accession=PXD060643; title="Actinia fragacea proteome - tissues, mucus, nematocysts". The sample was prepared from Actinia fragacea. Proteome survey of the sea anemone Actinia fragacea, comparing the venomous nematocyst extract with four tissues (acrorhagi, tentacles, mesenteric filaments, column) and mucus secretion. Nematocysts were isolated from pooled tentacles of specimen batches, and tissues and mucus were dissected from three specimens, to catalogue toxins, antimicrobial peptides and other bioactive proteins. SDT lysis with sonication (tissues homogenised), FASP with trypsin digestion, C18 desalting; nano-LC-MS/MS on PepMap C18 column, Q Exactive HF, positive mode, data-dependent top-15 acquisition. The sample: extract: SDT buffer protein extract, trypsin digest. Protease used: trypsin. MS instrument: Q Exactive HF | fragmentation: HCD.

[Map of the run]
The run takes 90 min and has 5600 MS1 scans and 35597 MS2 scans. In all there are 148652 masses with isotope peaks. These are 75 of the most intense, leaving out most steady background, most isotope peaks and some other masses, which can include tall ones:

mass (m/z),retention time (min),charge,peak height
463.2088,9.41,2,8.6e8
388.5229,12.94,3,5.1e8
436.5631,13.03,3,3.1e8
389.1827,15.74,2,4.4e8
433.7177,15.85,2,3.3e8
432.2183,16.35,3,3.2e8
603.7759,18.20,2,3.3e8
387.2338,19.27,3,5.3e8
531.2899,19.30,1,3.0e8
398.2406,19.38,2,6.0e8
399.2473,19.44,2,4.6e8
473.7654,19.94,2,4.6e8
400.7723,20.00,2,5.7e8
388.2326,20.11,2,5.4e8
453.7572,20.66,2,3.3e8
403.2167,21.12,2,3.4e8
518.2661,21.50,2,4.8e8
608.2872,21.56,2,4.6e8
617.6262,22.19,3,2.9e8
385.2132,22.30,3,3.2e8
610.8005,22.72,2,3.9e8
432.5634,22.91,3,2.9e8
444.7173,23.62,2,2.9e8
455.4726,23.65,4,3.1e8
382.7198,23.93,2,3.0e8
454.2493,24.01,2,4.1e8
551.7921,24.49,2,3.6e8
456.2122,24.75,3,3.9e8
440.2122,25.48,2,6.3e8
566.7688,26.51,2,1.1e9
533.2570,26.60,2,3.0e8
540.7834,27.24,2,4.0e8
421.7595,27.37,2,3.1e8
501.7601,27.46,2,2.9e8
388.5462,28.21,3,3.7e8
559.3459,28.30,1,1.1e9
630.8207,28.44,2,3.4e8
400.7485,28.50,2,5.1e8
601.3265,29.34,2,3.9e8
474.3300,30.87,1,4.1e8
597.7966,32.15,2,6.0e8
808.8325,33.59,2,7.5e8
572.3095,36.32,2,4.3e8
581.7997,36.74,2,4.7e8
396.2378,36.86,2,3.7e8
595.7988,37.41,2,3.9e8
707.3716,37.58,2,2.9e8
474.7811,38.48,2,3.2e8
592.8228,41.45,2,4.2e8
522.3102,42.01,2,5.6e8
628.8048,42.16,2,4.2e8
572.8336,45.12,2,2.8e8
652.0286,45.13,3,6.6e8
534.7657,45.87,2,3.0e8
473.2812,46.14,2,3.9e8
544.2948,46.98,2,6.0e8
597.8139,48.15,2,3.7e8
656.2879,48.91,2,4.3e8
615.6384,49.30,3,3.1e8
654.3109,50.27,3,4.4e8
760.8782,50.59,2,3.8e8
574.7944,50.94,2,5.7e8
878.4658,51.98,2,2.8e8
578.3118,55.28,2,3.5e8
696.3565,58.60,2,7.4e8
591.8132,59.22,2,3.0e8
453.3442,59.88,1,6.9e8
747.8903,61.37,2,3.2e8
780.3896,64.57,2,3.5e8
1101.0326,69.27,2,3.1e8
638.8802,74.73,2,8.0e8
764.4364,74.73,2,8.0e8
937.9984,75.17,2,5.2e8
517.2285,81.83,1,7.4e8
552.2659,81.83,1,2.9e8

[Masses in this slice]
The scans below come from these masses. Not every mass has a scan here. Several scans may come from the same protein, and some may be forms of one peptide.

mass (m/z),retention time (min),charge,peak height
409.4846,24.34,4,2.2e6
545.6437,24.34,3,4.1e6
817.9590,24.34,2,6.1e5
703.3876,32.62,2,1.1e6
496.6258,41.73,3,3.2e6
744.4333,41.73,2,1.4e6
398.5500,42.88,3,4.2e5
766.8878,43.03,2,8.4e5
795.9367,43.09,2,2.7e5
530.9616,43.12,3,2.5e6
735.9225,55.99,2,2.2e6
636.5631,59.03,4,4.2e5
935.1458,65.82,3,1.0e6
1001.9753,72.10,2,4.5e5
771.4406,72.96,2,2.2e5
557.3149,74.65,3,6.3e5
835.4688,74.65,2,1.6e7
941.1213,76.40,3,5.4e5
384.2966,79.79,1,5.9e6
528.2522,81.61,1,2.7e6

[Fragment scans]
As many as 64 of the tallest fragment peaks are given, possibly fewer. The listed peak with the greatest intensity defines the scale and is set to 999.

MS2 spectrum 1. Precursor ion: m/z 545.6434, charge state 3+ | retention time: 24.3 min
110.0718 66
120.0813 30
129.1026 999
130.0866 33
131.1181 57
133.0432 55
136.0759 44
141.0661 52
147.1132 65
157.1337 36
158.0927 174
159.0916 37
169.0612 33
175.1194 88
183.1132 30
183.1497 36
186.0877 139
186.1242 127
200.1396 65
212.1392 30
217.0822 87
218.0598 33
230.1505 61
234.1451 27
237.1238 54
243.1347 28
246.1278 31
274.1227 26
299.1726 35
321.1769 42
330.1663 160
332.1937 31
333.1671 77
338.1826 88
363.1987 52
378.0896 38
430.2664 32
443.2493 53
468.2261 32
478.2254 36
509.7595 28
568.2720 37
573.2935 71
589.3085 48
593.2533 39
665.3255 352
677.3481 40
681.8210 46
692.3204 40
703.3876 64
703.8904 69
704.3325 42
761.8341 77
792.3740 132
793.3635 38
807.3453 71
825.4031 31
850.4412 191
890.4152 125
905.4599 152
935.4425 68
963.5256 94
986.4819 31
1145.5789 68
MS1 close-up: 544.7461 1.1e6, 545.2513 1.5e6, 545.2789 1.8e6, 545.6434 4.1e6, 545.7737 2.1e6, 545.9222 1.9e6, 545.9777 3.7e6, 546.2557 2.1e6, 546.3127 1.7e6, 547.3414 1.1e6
Peptide candidates:
* TKSELLLGKPTEYR [confident, 98%]
From: Myosin-10-like (LOC116307794, A0A6P8J216, Actinia tenebrosa)
Annotation: 136.0759 immonium Y; 158.0927 y1-NH3; 175.1194 y1; 212.1392 b2-H2O; 230.1505 b2; 299.1726 b3-H2O; 330.1663 internal SEL; 333.1671 y5²⁺; 338.1826 y2; 443.2493 internal SELL; 568.2720 y4; 665.3255 y5; 703.3876 y12²⁺; 703.8904 y12²⁺ iso1; 850.4412 y7; 963.5256 y8
Another precursor seems to contribute: NALDNELSSK (2+), giving 147.1132 y1; 186.0877 b2; 234.1451 y2; 321.1769 y3; 677.3481 y6; 792.3740 y7; 905.4599 y8

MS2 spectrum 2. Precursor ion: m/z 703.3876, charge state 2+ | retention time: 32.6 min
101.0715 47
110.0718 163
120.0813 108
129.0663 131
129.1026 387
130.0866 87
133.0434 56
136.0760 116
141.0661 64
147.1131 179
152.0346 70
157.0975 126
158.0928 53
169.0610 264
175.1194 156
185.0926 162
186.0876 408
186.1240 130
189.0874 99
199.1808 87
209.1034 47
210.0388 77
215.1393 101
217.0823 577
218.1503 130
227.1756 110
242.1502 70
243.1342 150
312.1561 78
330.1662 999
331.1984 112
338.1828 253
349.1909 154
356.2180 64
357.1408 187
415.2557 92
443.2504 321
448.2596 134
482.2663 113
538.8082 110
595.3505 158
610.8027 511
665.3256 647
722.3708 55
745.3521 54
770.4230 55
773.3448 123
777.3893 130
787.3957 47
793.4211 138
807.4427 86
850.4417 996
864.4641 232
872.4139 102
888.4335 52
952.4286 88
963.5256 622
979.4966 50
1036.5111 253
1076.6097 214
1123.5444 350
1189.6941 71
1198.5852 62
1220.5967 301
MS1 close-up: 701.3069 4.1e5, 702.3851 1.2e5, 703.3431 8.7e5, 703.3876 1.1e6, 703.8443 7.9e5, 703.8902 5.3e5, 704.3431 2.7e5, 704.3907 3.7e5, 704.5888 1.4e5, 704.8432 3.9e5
Compared with scan 1, the neutral mass is about 229.15 Da lighter. The peaks in common include that scan's y1, y2, y5, y7 and y8.
Peptide candidates:
* SELLLGKPTEYR [confident, 99%]
From: Myosin-10-like (LOC116307794, A0A6P8J216, Actinia tenebrosa)
Annotation: 136.0760 immonium Y; 158.0928 y1-NH3; 175.1194 y1; 186.1240 internal GK; 189.0874 a2; 199.1808 internal LL-CO; 215.1393 internal EL-CO; 217.0823 b2; 227.1756 internal LL; 243.1342 internal EL; 312.1561 b3-H2O; 330.1662 b3; 338.1828 y2; 356.2180 internal ELL; 415.2557 a4; 443.2504 b4; 482.2663 y8²⁺; 538.8082 y9²⁺; 595.3505 y10²⁺; 665.3256 y5; 793.4211 y6; 850.4417 y7; 963.5256 y8; 1076.6097 y9; 1189.6941 y10

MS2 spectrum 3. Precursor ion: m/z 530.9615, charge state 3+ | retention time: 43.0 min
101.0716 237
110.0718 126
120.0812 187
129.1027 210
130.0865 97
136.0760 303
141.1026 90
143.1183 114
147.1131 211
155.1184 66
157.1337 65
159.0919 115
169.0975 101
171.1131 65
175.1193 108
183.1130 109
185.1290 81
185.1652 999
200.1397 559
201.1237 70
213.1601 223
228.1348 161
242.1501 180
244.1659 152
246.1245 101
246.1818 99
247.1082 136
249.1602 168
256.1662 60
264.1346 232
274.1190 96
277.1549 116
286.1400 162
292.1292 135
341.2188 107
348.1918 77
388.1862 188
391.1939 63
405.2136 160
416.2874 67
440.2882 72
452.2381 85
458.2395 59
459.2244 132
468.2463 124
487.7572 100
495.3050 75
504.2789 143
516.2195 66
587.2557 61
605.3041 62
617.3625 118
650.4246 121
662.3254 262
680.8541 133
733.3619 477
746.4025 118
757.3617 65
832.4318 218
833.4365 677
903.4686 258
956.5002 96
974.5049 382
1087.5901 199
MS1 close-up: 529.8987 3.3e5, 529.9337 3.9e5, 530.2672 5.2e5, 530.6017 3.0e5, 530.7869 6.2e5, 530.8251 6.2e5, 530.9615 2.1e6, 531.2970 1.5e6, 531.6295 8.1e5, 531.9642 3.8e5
Peptide candidates:
* VIQYLAAVAGHSYAK [confident, 99%]
From: Myosin-10-like (LOC116307794, A0A6P8J216, Actinia tenebrosa)
Annotation: 101.0716 immonium Q; 110.0718 immonium H; 129.1027 y1-H2O; 130.0865 y1-NH3; 136.0760 immonium Y; 143.1183 internal AV-CO; 147.1131 y1; 157.1337 internal LA-CO; 171.1131 internal AV; 185.1290 internal LA; 185.1652 a2; 200.1397 y2-H2O; 201.1237 y2-NH3; 213.1601 b2; 228.1348 internal VAG; 242.1501 internal IQ; 249.1602 internal YL-CO; 256.1662 internal LAA; 264.1346 internal QY-CO; 277.1549 internal YL; 292.1292 internal QY; 341.2188 b3; 348.1918 internal YLA; 405.2136 internal IQY; 452.2381 y9²⁺; 468.2463 y4; 487.7572 y10²⁺; 504.2789 b4; 605.3041 y5; 617.3625 b5; 662.3254 y6; 680.8541 y13-H2O²⁺; 733.3619 y7; 746.4025 y14²⁺; 832.4318 y8; 903.4686 y9; 956.5002 y10-H2O; 974.5049 y10; 1087.5901 y11

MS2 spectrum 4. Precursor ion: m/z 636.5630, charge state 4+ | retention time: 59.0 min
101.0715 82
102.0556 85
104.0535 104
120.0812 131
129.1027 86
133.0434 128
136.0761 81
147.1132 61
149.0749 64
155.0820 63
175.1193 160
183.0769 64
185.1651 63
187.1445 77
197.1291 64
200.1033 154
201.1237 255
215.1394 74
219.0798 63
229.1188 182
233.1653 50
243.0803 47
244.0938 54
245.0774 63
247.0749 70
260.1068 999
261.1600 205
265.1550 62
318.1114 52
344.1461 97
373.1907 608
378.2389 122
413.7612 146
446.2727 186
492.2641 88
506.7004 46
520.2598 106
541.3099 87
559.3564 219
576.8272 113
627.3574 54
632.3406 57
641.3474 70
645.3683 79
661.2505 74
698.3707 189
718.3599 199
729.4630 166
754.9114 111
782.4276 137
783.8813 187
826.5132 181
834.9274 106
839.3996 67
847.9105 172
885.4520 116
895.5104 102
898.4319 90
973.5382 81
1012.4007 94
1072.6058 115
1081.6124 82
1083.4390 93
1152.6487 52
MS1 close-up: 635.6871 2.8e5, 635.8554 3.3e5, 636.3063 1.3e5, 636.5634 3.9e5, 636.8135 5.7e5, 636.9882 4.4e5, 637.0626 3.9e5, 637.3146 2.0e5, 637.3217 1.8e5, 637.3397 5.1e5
Peptide candidates:
* VEDMADLTC(cam)LNEASVLHNLKDR [confident, 99%]
From: Myosin-10-like (LOC116307794, A0A6P8J216, Actinia tenebrosa)
Annotation: 102.0556 immonium E; 104.0535 immonium M; 133.0434 immonium C(cam); 175.1193 y1; 201.1237 a2; 229.1188 b2; 318.1114 internal DMA; 344.1461 b3; 541.3099 y9²⁺; 576.8272 y10²⁺; 627.3574 y5-H2O; 632.3406 y11-H2O²⁺; 641.3474 y11²⁺; 645.3683 y5; 661.2505 b6; 698.3707 y12²⁺; 754.9114 y13²⁺; 782.4276 y6; 834.9274 y14²⁺; 885.4520 y15²⁺; 895.5104 y7; 1081.6124 y9; 1152.6487 y10

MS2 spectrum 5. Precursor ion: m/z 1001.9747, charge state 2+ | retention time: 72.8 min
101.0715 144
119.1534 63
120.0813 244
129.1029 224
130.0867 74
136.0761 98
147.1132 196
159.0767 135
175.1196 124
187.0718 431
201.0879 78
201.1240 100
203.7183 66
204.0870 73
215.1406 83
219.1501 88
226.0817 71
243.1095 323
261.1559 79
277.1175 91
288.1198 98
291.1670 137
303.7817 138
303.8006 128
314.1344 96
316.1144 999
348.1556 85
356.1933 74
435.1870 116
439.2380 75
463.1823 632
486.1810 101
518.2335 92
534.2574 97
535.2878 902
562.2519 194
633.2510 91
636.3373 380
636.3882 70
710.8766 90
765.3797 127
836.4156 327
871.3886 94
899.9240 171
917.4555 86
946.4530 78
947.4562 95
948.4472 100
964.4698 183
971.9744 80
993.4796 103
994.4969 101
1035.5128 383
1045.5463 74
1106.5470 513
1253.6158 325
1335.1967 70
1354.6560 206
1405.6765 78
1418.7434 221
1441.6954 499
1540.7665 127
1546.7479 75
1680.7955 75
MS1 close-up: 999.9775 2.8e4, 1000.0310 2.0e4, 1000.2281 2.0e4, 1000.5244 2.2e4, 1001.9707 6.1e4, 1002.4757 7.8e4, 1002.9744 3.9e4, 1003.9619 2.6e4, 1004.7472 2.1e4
Peptide candidates:
* DAEFVSTFAAQAETPFGSK [confident, 99%]
From: Myosin-10-like (LOC116307794, A0A6P8J216, Actinia tenebrosa)
Annotation: 101.0715 immonium Q; 120.0813 immonium F; 129.1029 y1-H2O; 130.0867 y1-NH3; 147.1132 y1; 159.0767 a2; 187.0718 b2; 201.0879 internal AE; 277.1175 internal EF; 288.1198 a3; 291.1670 y3; 316.1144 b3; 348.1556 internal AEF; 435.1870 a4; 463.1823 b4; 534.2574 a5; 535.2878 y5; 562.2519 b5; 636.3373 y6; 765.3797 y7; 836.4156 y8; 947.4562 y9-NH3; 964.4698 y9; 1035.5128 y10; 1106.5470 y11; 1253.6158 y12; 1354.6560 y13; 1441.6954 y14; 1540.7665 y15

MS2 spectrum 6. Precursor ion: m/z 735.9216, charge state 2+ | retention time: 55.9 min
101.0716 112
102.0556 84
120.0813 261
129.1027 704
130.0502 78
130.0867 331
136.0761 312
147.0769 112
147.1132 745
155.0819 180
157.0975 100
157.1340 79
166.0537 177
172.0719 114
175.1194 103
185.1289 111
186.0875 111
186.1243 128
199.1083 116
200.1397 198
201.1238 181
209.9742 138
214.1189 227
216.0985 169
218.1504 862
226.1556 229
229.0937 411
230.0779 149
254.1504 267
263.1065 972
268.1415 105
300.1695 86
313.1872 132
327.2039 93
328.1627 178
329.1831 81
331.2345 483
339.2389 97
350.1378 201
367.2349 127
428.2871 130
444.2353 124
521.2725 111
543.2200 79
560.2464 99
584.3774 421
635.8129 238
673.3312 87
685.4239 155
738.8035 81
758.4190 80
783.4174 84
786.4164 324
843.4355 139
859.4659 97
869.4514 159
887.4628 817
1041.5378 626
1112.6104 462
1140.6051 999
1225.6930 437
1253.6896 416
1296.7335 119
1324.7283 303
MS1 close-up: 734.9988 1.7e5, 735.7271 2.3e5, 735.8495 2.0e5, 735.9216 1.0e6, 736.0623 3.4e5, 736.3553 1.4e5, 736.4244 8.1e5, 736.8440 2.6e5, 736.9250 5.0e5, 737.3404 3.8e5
Peptide candidates:
* (pyro)-QRYELLTPGVIAK [confident, 99%]
From: Myosin-10-like (LOC116307794, A0A6P8J216, Actinia tenebrosa)
Annotation: 101.0716 immonium Q; 102.0556 immonium E; 129.1027 y1-H2O; 130.0867 y1-NH3; 136.0761 immonium Y; 147.1132 y1; 155.0819 internal PG; 157.0975 internal GV; 157.1340 internal IA-CO; 185.1289 internal IA; 199.1083 internal TP; 200.1397 y2-H2O; 201.1238 y2-NH3; 218.1504 y2; 254.1504 internal PGV; 268.1415 b2; 331.2345 y3; 367.2349 internal PGVI; 444.2353 b7²⁺; 521.2725 b9²⁺; 543.2200 b4-NH3; 560.2464 b4; 584.3774 y6; 673.3312 b5; 685.4239 y7; 758.4190 a6; 786.4164 b6; 859.4659 a7; 869.4514 b7-H2O; 887.4628 b7; 1041.5378 b9; 1112.6104 a10; 1140.6051 b10; 1225.6930 a11; 1253.6896 b11; 1296.7335 a12; 1324.7283 b12

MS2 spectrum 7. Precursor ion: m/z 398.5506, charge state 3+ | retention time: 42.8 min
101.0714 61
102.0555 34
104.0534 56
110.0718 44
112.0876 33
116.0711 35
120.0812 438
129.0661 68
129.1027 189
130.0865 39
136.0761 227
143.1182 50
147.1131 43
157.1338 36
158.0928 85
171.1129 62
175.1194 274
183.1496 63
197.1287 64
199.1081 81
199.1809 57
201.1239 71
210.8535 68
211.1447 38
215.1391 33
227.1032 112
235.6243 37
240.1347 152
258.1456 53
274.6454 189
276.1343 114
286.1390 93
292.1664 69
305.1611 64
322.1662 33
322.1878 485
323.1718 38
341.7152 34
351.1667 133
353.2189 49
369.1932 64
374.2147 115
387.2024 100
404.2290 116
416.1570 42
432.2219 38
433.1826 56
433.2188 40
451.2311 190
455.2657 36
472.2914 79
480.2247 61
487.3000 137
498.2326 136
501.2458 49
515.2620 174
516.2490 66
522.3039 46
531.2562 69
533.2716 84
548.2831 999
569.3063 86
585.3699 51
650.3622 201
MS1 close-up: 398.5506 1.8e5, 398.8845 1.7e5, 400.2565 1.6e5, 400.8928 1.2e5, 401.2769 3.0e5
Peptide candidates:
* EKFQIPEFR [confident, 99%]
From: Myosin-10-like (LOC116307794, A0A6P8J216, Actinia tenebrosa)
Annotation: 101.0714 immonium Q; 102.0555 a1; 112.0876 immonium R-NH3; 120.0812 immonium F; 158.0928 y1-NH3; 175.1194 y1; 183.1496 internal IP-CO; 199.1081 internal PE-CO; 211.1447 internal IP; 227.1032 internal PE; 240.1347 b2-H2O; 258.1456 b2; 274.6454 y4²⁺; 276.1343 internal FQ; 305.1611 y2-NH3; 322.1878 y2; 387.2024 b3-H2O; 404.2290 internal KFQ; 433.2188 y3-H2O; 451.2311 y3; 515.2620 b4-H2O; 516.2490 b4-NH3; 531.2562 y4-NH3; 533.2716 b4; 548.2831 y4

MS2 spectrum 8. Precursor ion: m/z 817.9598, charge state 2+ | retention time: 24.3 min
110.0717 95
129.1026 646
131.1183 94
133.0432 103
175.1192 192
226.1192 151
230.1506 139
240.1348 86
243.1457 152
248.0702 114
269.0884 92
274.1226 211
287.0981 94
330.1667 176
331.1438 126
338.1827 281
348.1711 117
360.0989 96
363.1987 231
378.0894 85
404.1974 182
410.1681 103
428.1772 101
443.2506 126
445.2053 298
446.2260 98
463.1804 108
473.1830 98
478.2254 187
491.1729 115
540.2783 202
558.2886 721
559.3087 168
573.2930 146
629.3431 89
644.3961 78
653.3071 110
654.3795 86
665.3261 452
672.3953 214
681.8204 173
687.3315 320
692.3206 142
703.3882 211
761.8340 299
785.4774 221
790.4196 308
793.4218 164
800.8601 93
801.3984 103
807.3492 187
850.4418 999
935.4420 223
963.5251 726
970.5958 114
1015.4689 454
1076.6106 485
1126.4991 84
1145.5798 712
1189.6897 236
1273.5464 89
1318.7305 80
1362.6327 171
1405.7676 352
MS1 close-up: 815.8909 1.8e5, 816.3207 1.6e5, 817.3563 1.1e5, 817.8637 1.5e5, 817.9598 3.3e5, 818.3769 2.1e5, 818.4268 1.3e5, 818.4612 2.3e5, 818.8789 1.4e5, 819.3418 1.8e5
The same neutral mass as scan 1, in a different charge state and at about the same time. Recurring here: that scan's b2, y1, y2, y5, y7, y8 and y12²⁺.
Peptide candidates:
* TKSELLLGKPTEYR [confident, 99%]
From: Myosin-10-like (LOC116307794, A0A6P8J216, Actinia tenebrosa)
Annotation: 175.1192 y1; 230.1506 b2; 330.1667 internal SEL; 338.1827 y2; 443.2506 internal SELL; 446.2260 b4; 559.3087 b5; 644.3961 a6; 654.3795 b6-H2O; 665.3261 y5; 672.3953 b6; 703.3882 y12²⁺; 785.4774 b7; 793.4218 y6; 850.4418 y7; 963.5251 y8; 970.5958 b9; 1076.6106 y9; 1189.6897 y10; 1318.7305 y11; 1405.7676 y12

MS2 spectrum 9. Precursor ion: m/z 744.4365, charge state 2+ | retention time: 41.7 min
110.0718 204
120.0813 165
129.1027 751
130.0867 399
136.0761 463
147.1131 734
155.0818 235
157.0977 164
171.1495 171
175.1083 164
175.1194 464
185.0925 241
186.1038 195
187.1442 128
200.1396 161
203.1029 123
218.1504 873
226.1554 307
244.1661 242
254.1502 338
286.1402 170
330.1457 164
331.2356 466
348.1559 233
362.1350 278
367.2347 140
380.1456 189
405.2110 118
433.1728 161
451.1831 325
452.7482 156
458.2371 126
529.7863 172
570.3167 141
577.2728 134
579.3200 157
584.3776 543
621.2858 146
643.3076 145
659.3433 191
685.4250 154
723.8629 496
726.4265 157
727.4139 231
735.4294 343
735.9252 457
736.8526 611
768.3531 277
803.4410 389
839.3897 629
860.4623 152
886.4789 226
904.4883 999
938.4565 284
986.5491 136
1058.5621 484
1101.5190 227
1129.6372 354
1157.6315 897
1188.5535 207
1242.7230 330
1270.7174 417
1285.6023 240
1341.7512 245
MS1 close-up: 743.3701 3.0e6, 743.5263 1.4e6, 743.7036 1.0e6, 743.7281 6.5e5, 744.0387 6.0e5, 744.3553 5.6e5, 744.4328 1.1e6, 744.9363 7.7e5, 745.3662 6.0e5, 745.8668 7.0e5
Compared with scan 6, this peptide measures about 17.03 Da heavier. Recurring here: scan 6's y1, y2, y3, y6 and y7. Moved by the same mass, divided by the ion's charge: that scan's b4 to 577.2728, b6 to 803.4410, b7 to 904.4883, b7²⁺ to 452.7482, b9 to 1058.5621.
Peptide candidates:
* QRYELLTPGVIAK [confident, 99%]
From: Myosin-10-like (LOC116307794, A0A6P8J216, Actinia tenebrosa)
Annotation: 129.1027 y1-H2O; 130.0867 y1-NH3; 136.0761 immonium Y; 147.1131 y1; 155.0818 internal PG; 157.0977 internal GV; 200.1396 y2-H2O; 218.1504 y2; 254.1502 internal PGV; 331.2356 y3; 367.2347 internal PGVI; 452.7482 b7²⁺; 529.7863 b9²⁺; 570.3167 b10-H2O²⁺; 577.2728 b4; 579.3200 b10²⁺; 584.3776 y6; 685.4250 y7; 735.4294 precursor-H2O²⁺; 735.9252 precursor-NH3²⁺; 803.4410 b6; 886.4789 b7-H2O; 904.4883 b7; 1058.5621 b9; 1129.6372 a10; 1157.6315 b10; 1242.7230 a11; 1270.7174 b11; 1341.7512 b12

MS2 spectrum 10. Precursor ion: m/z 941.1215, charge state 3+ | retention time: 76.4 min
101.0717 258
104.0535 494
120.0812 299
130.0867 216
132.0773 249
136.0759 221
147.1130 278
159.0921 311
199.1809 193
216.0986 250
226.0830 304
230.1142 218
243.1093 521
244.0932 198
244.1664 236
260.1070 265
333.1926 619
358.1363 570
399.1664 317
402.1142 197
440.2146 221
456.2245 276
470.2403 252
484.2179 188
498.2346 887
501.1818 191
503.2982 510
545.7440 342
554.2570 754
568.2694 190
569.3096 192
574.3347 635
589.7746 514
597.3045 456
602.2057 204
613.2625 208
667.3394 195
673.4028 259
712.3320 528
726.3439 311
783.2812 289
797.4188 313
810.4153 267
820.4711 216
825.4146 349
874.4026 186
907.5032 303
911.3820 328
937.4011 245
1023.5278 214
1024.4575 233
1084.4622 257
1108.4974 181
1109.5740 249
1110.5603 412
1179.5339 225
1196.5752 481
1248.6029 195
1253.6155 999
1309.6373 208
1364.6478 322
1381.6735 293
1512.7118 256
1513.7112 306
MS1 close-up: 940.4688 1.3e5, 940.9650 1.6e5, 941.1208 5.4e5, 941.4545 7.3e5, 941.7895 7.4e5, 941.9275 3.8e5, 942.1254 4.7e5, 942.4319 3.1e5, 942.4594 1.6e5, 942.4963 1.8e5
Peptide candidates:
* NQDPLNDNITALMQGSSDSFVAGLWK [confident, 99%]
From: Myosin-10-like (LOC116307794, A0A6P8J216, Actinia tenebrosa)
Annotation: 101.0717 immonium Q; 104.0535 immonium M; 120.0812 immonium F; 130.0867 y1-NH3; 147.1130 y1; 159.0921 immonium W; 216.0986 internal QD-CO; 226.0830 b2-NH3; 243.1093 b2; 244.0932 internal QD; 260.1070 internal MQ; 333.1926 y2; 358.1363 b3; 440.2146 internal DPLN; 503.2982 y4; 554.2570 internal PLNDN; 568.2694 b5; 574.3347 y5; 667.3394 internal PLNDNI; 673.4028 y6; 820.4711 y7; 907.5032 y8; 911.3820 b8; 1024.4575 b9; 1108.4974 b10-NH3; 1109.5740 y10; 1179.5339 b11-NH3; 1253.6155 y12; 1309.6373 b12; 1364.6478 y13-NH3; 1381.6735 y13; 1512.7118 y14; 1513.7112 y14 iso1

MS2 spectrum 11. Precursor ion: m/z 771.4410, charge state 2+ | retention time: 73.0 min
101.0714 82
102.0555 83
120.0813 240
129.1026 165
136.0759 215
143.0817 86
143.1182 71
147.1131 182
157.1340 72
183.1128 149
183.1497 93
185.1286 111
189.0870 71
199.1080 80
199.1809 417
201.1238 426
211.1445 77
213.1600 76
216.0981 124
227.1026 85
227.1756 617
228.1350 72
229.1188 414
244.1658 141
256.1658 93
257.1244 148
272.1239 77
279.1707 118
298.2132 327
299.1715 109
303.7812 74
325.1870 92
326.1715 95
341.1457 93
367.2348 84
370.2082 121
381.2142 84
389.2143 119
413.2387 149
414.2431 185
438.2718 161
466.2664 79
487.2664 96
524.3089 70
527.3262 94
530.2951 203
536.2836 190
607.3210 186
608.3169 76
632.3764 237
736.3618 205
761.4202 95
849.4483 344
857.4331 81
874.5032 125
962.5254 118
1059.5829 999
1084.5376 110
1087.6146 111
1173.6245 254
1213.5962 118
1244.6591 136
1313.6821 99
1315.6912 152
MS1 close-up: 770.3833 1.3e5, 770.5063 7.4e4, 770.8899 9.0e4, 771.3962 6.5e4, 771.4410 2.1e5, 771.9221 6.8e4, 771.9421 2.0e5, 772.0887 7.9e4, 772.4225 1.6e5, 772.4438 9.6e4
Peptide candidates:
* LLAANPILEAFGNAK [confident, 99%]
From: Myosin-10-like (LOC116307794, A0A6P8J216, Actinia tenebrosa)
Annotation: 102.0555 immonium E; 120.0813 immonium F; 129.1026 y1-H2O; 143.0817 internal AA; 147.1131 y1; 157.1340 internal LA-CO; 183.1497 internal PI-CO; 185.1286 internal LA; 199.1809 a2; 201.1238 y2-NH3; 211.1445 internal PI; 227.1756 b2; 256.1658 internal LAA; 257.1244 internal AAN; 298.2132 b3; 325.1870 internal NPI; 370.2082 internal LAAN; 389.2143 y4; 438.2718 internal NPIL; 466.2664 b5-NH3; 524.3089 internal PILEA; 530.2951 y10²⁺; 536.2836 y5; 607.3210 y6; 736.3618 y7; 849.4483 y8; 962.5254 y9; 1059.5829 y10; 1173.6245 y11; 1244.6591 y12; 1315.6912 y13

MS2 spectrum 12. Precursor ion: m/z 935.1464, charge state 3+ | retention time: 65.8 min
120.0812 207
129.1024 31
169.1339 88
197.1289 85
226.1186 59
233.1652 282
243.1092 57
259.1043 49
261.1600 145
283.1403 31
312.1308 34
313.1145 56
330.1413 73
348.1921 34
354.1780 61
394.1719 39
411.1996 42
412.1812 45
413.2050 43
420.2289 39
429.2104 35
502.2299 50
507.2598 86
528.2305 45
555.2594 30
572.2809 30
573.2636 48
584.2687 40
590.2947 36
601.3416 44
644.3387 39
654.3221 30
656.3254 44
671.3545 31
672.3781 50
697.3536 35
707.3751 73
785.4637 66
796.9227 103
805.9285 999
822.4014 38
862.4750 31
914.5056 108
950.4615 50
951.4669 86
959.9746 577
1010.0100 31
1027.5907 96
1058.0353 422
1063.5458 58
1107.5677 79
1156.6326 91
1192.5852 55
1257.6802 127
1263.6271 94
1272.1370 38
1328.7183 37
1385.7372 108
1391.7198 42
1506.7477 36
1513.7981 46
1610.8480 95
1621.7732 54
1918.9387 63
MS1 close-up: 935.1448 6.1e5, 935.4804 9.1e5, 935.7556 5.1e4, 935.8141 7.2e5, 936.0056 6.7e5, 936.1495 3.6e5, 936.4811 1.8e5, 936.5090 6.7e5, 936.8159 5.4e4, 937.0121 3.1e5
Peptide candidates:
* FLSNGAVPVPSIDDKAELQDSISC(cam)LK [confident, 99%]
From: Myosin-10-like (LOC116307794, A0A6P8J216, Actinia tenebrosa)
Annotation: 120.0812 immonium F; 129.1024 y1-H2O; 169.1339 internal VP-CO; 197.1289 internal VP; 233.1652 a2; 243.1092 internal NGA; 259.1043 internal SNG; 261.1600 b2; 330.1413 internal SNGA; 348.1921 b3; 413.2050 internal PSID; 420.2289 y3; 502.2299 b5-NH3; 507.2598 y4; 528.2305 internal PSIDD; 572.2809 b6-H2O; 573.2636 b6-NH3; 590.2947 b6; 656.3254 internal PSIDDK; 671.3545 b7-H2O; 707.3751 y6; 822.4014 y7; 950.4615 y8; 951.4669 y17-NH3²⁺; 959.9746 y17²⁺; 1058.0353 y19²⁺; 1063.5458 y9; 1107.5677 y20²⁺; 1192.5852 y10; 1263.6271 y11; 1272.1370 y24²⁺; 1391.7198 y12; 1506.7477 y13; 1621.7732 y14; 1918.9387 y17
Another precursor seems to contribute: FLPGAGATEIELANQIAR (2+), giving 601.3416 y5; 672.3781 y6; 785.4637 y7; 914.5056 y8; 1027.5907 y9; 1156.6326 y10; 1257.6802 y11; 1328.7183 y12; 1385.7372 y13; 1513.7981 y15; 1610.8480 y16

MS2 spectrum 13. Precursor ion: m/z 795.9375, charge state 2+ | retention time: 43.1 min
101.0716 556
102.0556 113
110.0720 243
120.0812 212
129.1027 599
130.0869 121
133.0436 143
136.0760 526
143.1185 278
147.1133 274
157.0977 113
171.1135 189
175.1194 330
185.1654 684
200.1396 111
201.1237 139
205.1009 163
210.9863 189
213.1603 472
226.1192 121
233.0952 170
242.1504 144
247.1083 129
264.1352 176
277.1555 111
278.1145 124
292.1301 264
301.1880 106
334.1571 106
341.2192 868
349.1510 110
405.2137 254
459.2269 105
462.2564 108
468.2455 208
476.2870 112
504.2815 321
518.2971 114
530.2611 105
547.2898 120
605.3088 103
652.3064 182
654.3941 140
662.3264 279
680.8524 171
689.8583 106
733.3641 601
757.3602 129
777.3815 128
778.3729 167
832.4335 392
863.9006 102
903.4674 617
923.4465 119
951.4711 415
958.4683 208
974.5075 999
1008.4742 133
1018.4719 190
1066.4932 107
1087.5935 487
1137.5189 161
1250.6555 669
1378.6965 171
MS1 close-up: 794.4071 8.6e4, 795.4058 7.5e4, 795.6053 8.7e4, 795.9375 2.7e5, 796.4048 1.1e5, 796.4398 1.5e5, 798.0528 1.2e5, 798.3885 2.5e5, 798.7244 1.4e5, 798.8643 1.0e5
Same neutral mass as scan 3, at another charge and at about the same time. Shared peaks include that scan's y4, y5, y6, y7, y8, y9, y10 and y11.
Peptide candidates:
* VIQYLAAVAGHSYAK [confident, 99%]
From: Myosin-10-like (LOC116307794, A0A6P8J216, Actinia tenebrosa)
Annotation: 101.0716 immonium Q; 110.0720 immonium H; 129.1027 y1-H2O; 130.0869 y1-NH3; 136.0760 immonium Y; 143.1185 internal AV-CO; 147.1133 y1; 171.1135 internal AV; 185.1654 a2; 200.1396 y2-H2O; 201.1237 y2-NH3; 213.1603 b2; 242.1504 internal IQ; 264.1352 internal QY-CO; 277.1555 internal YL; 292.1301 internal QY; 341.2192 b3; 405.2137 internal IQY; 468.2455 y4; 476.2870 a4; 504.2815 b4; 518.2971 internal IQYL; 605.3088 y5; 662.3264 y6; 680.8524 y13-H2O²⁺; 689.8583 y13²⁺; 733.3641 y7; 832.4335 y8; 903.4674 y9; 974.5075 y10; 1087.5935 y11; 1250.6555 y12

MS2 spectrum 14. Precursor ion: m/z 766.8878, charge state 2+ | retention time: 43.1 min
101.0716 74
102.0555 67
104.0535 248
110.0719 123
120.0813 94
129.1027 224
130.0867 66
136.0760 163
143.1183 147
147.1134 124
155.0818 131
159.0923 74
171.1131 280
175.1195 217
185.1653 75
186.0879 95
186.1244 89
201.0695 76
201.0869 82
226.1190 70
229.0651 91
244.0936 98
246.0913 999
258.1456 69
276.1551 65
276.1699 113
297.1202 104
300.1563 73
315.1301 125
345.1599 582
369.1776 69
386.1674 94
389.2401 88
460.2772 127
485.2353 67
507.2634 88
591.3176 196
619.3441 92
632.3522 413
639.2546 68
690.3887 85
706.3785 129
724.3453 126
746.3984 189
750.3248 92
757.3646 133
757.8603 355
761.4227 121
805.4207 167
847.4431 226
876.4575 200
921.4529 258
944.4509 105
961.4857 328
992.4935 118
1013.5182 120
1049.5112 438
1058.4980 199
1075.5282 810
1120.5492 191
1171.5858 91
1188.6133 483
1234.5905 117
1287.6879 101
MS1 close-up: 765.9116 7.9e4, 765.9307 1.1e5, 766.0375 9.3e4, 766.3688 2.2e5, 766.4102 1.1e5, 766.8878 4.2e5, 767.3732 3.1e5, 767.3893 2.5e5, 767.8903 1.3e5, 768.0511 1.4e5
Peptide candidates:
* MNVLNNTNPNFVR [confident, 99%]
From: Myosin-10-like (LOC116307794, A0A6P8J216, Actinia tenebrosa)
Annotation: 104.0535 immonium M; 120.0813 immonium F; 175.1195 y1; 229.0651 b2-NH3; 246.0913 b2; 345.1599 b3; 632.3522 y5; 746.3984 y6; 847.4431 y7; 961.4857 y8; 1058.4980 y9-NH3; 1075.5282 y9; 1171.5858 y10-NH3; 1188.6133 y10; 1287.6879 y11

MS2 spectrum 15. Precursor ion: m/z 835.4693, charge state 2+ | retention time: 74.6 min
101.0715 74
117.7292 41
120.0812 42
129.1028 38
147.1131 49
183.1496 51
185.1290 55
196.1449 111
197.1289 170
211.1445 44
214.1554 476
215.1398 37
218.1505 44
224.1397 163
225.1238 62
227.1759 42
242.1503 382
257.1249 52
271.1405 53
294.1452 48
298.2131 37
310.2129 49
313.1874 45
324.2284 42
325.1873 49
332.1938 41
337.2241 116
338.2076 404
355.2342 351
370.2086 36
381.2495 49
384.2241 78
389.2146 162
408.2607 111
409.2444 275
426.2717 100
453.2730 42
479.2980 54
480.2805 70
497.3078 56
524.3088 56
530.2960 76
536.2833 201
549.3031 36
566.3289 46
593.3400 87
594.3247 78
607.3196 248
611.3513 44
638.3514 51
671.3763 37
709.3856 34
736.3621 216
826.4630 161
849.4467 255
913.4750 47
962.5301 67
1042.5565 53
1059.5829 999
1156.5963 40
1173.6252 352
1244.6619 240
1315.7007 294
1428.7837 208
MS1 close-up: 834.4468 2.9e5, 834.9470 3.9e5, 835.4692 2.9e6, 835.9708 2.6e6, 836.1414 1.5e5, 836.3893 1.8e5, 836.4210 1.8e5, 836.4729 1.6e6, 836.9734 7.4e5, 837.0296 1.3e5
Relative to scan 11, the neutral mass is about 128.06 Da heavier. Shared peaks include scan 11's y7, y8, y9, y10, y10²⁺, y11, y12 and y13. Shifted by that mass: scan 11's b2 to 355.2342 (b3 here), b3 to 426.2717 (b4 here).
Peptide candidates:
* QLLAANPILEAFGNAK [confident, 99%]
From: Myosin-10-like (LOC116307794, A0A6P8J216, Actinia tenebrosa)
Annotation: 101.0715 a1; 120.0812 immonium F; 129.1028 y1-H2O; 147.1131 y1; 183.1496 internal PI-CO; 185.1290 internal LA; 211.1445 internal PI; 214.1554 a2; 218.1505 y2; 224.1397 b2-H2O; 225.1238 b2-NH3; 227.1759 internal LL; 242.1503 b2; 257.1249 internal AAN; 298.2131 internal LLA; 324.2284 internal PIL; 325.1873 internal NPI; 332.1938 y3; 337.2241 b3-H2O; 338.2076 b3-NH3; 355.2342 b3; 370.2086 internal LAAN; 389.2146 y4; 408.2607 b4-H2O; 409.2444 b4-NH3; 426.2717 b4; 453.2730 internal PILE; 479.2980 b5-H2O; 480.2805 b5-NH3; 497.3078 b5; 524.3088 internal PILEA; 530.2960 y10²⁺; 536.2833 y5; 593.3400 b6-H2O; 594.3247 b6-NH3; 607.3196 y6; 611.3513 b6; 671.3763 internal PILEAF; 736.3621 y7; 826.4630 precursor-H2O²⁺; 849.4467 y8; 962.5301 y9; 1042.5565 y10-NH3; 1059.5829 y10; 1156.5963 y11-NH3; 1173.6252 y11; 1244.6619 y12; 1315.7007 y13; 1428.7837 y14

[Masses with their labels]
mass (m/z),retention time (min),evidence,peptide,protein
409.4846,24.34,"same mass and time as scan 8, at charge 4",TKSELLLGKPTEYR,Myosin-10-like (A0A6P8J216)
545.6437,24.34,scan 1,TKSELLLGKPTEYR,Myosin-10-like (A0A6P8J216)
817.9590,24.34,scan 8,TKSELLLGKPTEYR,Myosin-10-like (A0A6P8J216)
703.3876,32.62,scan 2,SELLLGKPTEYR,Myosin-10-like (A0A6P8J216)
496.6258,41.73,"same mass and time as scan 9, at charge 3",QRYELLTPGVIAK,Myosin-10-like (A0A6P8J216)
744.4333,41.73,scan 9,QRYELLTPGVIAK,Myosin-10-like (A0A6P8J216)
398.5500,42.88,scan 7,EKFQIPEFR,Myosin-10-like (A0A6P8J216)
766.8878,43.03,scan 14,MNVLNNTNPNFVR,Myosin-10-like (A0A6P8J216)
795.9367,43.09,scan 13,VIQYLAAVAGHSYAK,Myosin-10-like (A0A6P8J216)
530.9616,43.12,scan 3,VIQYLAAVAGHSYAK,Myosin-10-like (A0A6P8J216)
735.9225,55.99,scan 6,(pyro)-QRYELLTPGVIAK,Myosin-10-like (A0A6P8J216)
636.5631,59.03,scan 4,VEDMADLTC(cam)LNEASVLHNLKDR,Myosin-10-like (A0A6P8J216)
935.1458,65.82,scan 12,FLSNGAVPVPSIDDKAELQDSISC(cam)LK,Myosin-10-like (A0A6P8J216)
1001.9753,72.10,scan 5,DAEFVSTFAAQAETPFGSK,Myosin-10-like (A0A6P8J216)
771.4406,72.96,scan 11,LLAANPILEAFGNAK,Myosin-10-like (A0A6P8J216)
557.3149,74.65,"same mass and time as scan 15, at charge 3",QLLAANPILEAFGNAK,Myosin-10-like (A0A6P8J216)
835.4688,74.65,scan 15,QLLAANPILEAFGNAK,Myosin-10-like (A0A6P8J216)
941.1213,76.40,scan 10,NQDPLNDNITALMQGSSDSFVAGLWK,Myosin-10-like (A0A6P8J216)
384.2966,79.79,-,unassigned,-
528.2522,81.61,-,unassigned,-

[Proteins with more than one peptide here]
- Scans 1, 2, 3, 4, 5, 6, 7, 8, 9, 10, 11, 12, 13, 14 and 15: 12 peptides of Myosin-10-like (LOC116307794, A0A6P8J216, Actinia tenebrosa). These scans cover residues 80-101, 184-198, 214-229, 292-331, 555-563, 588-632, 653-665 and 714-726 of its 1961 residues.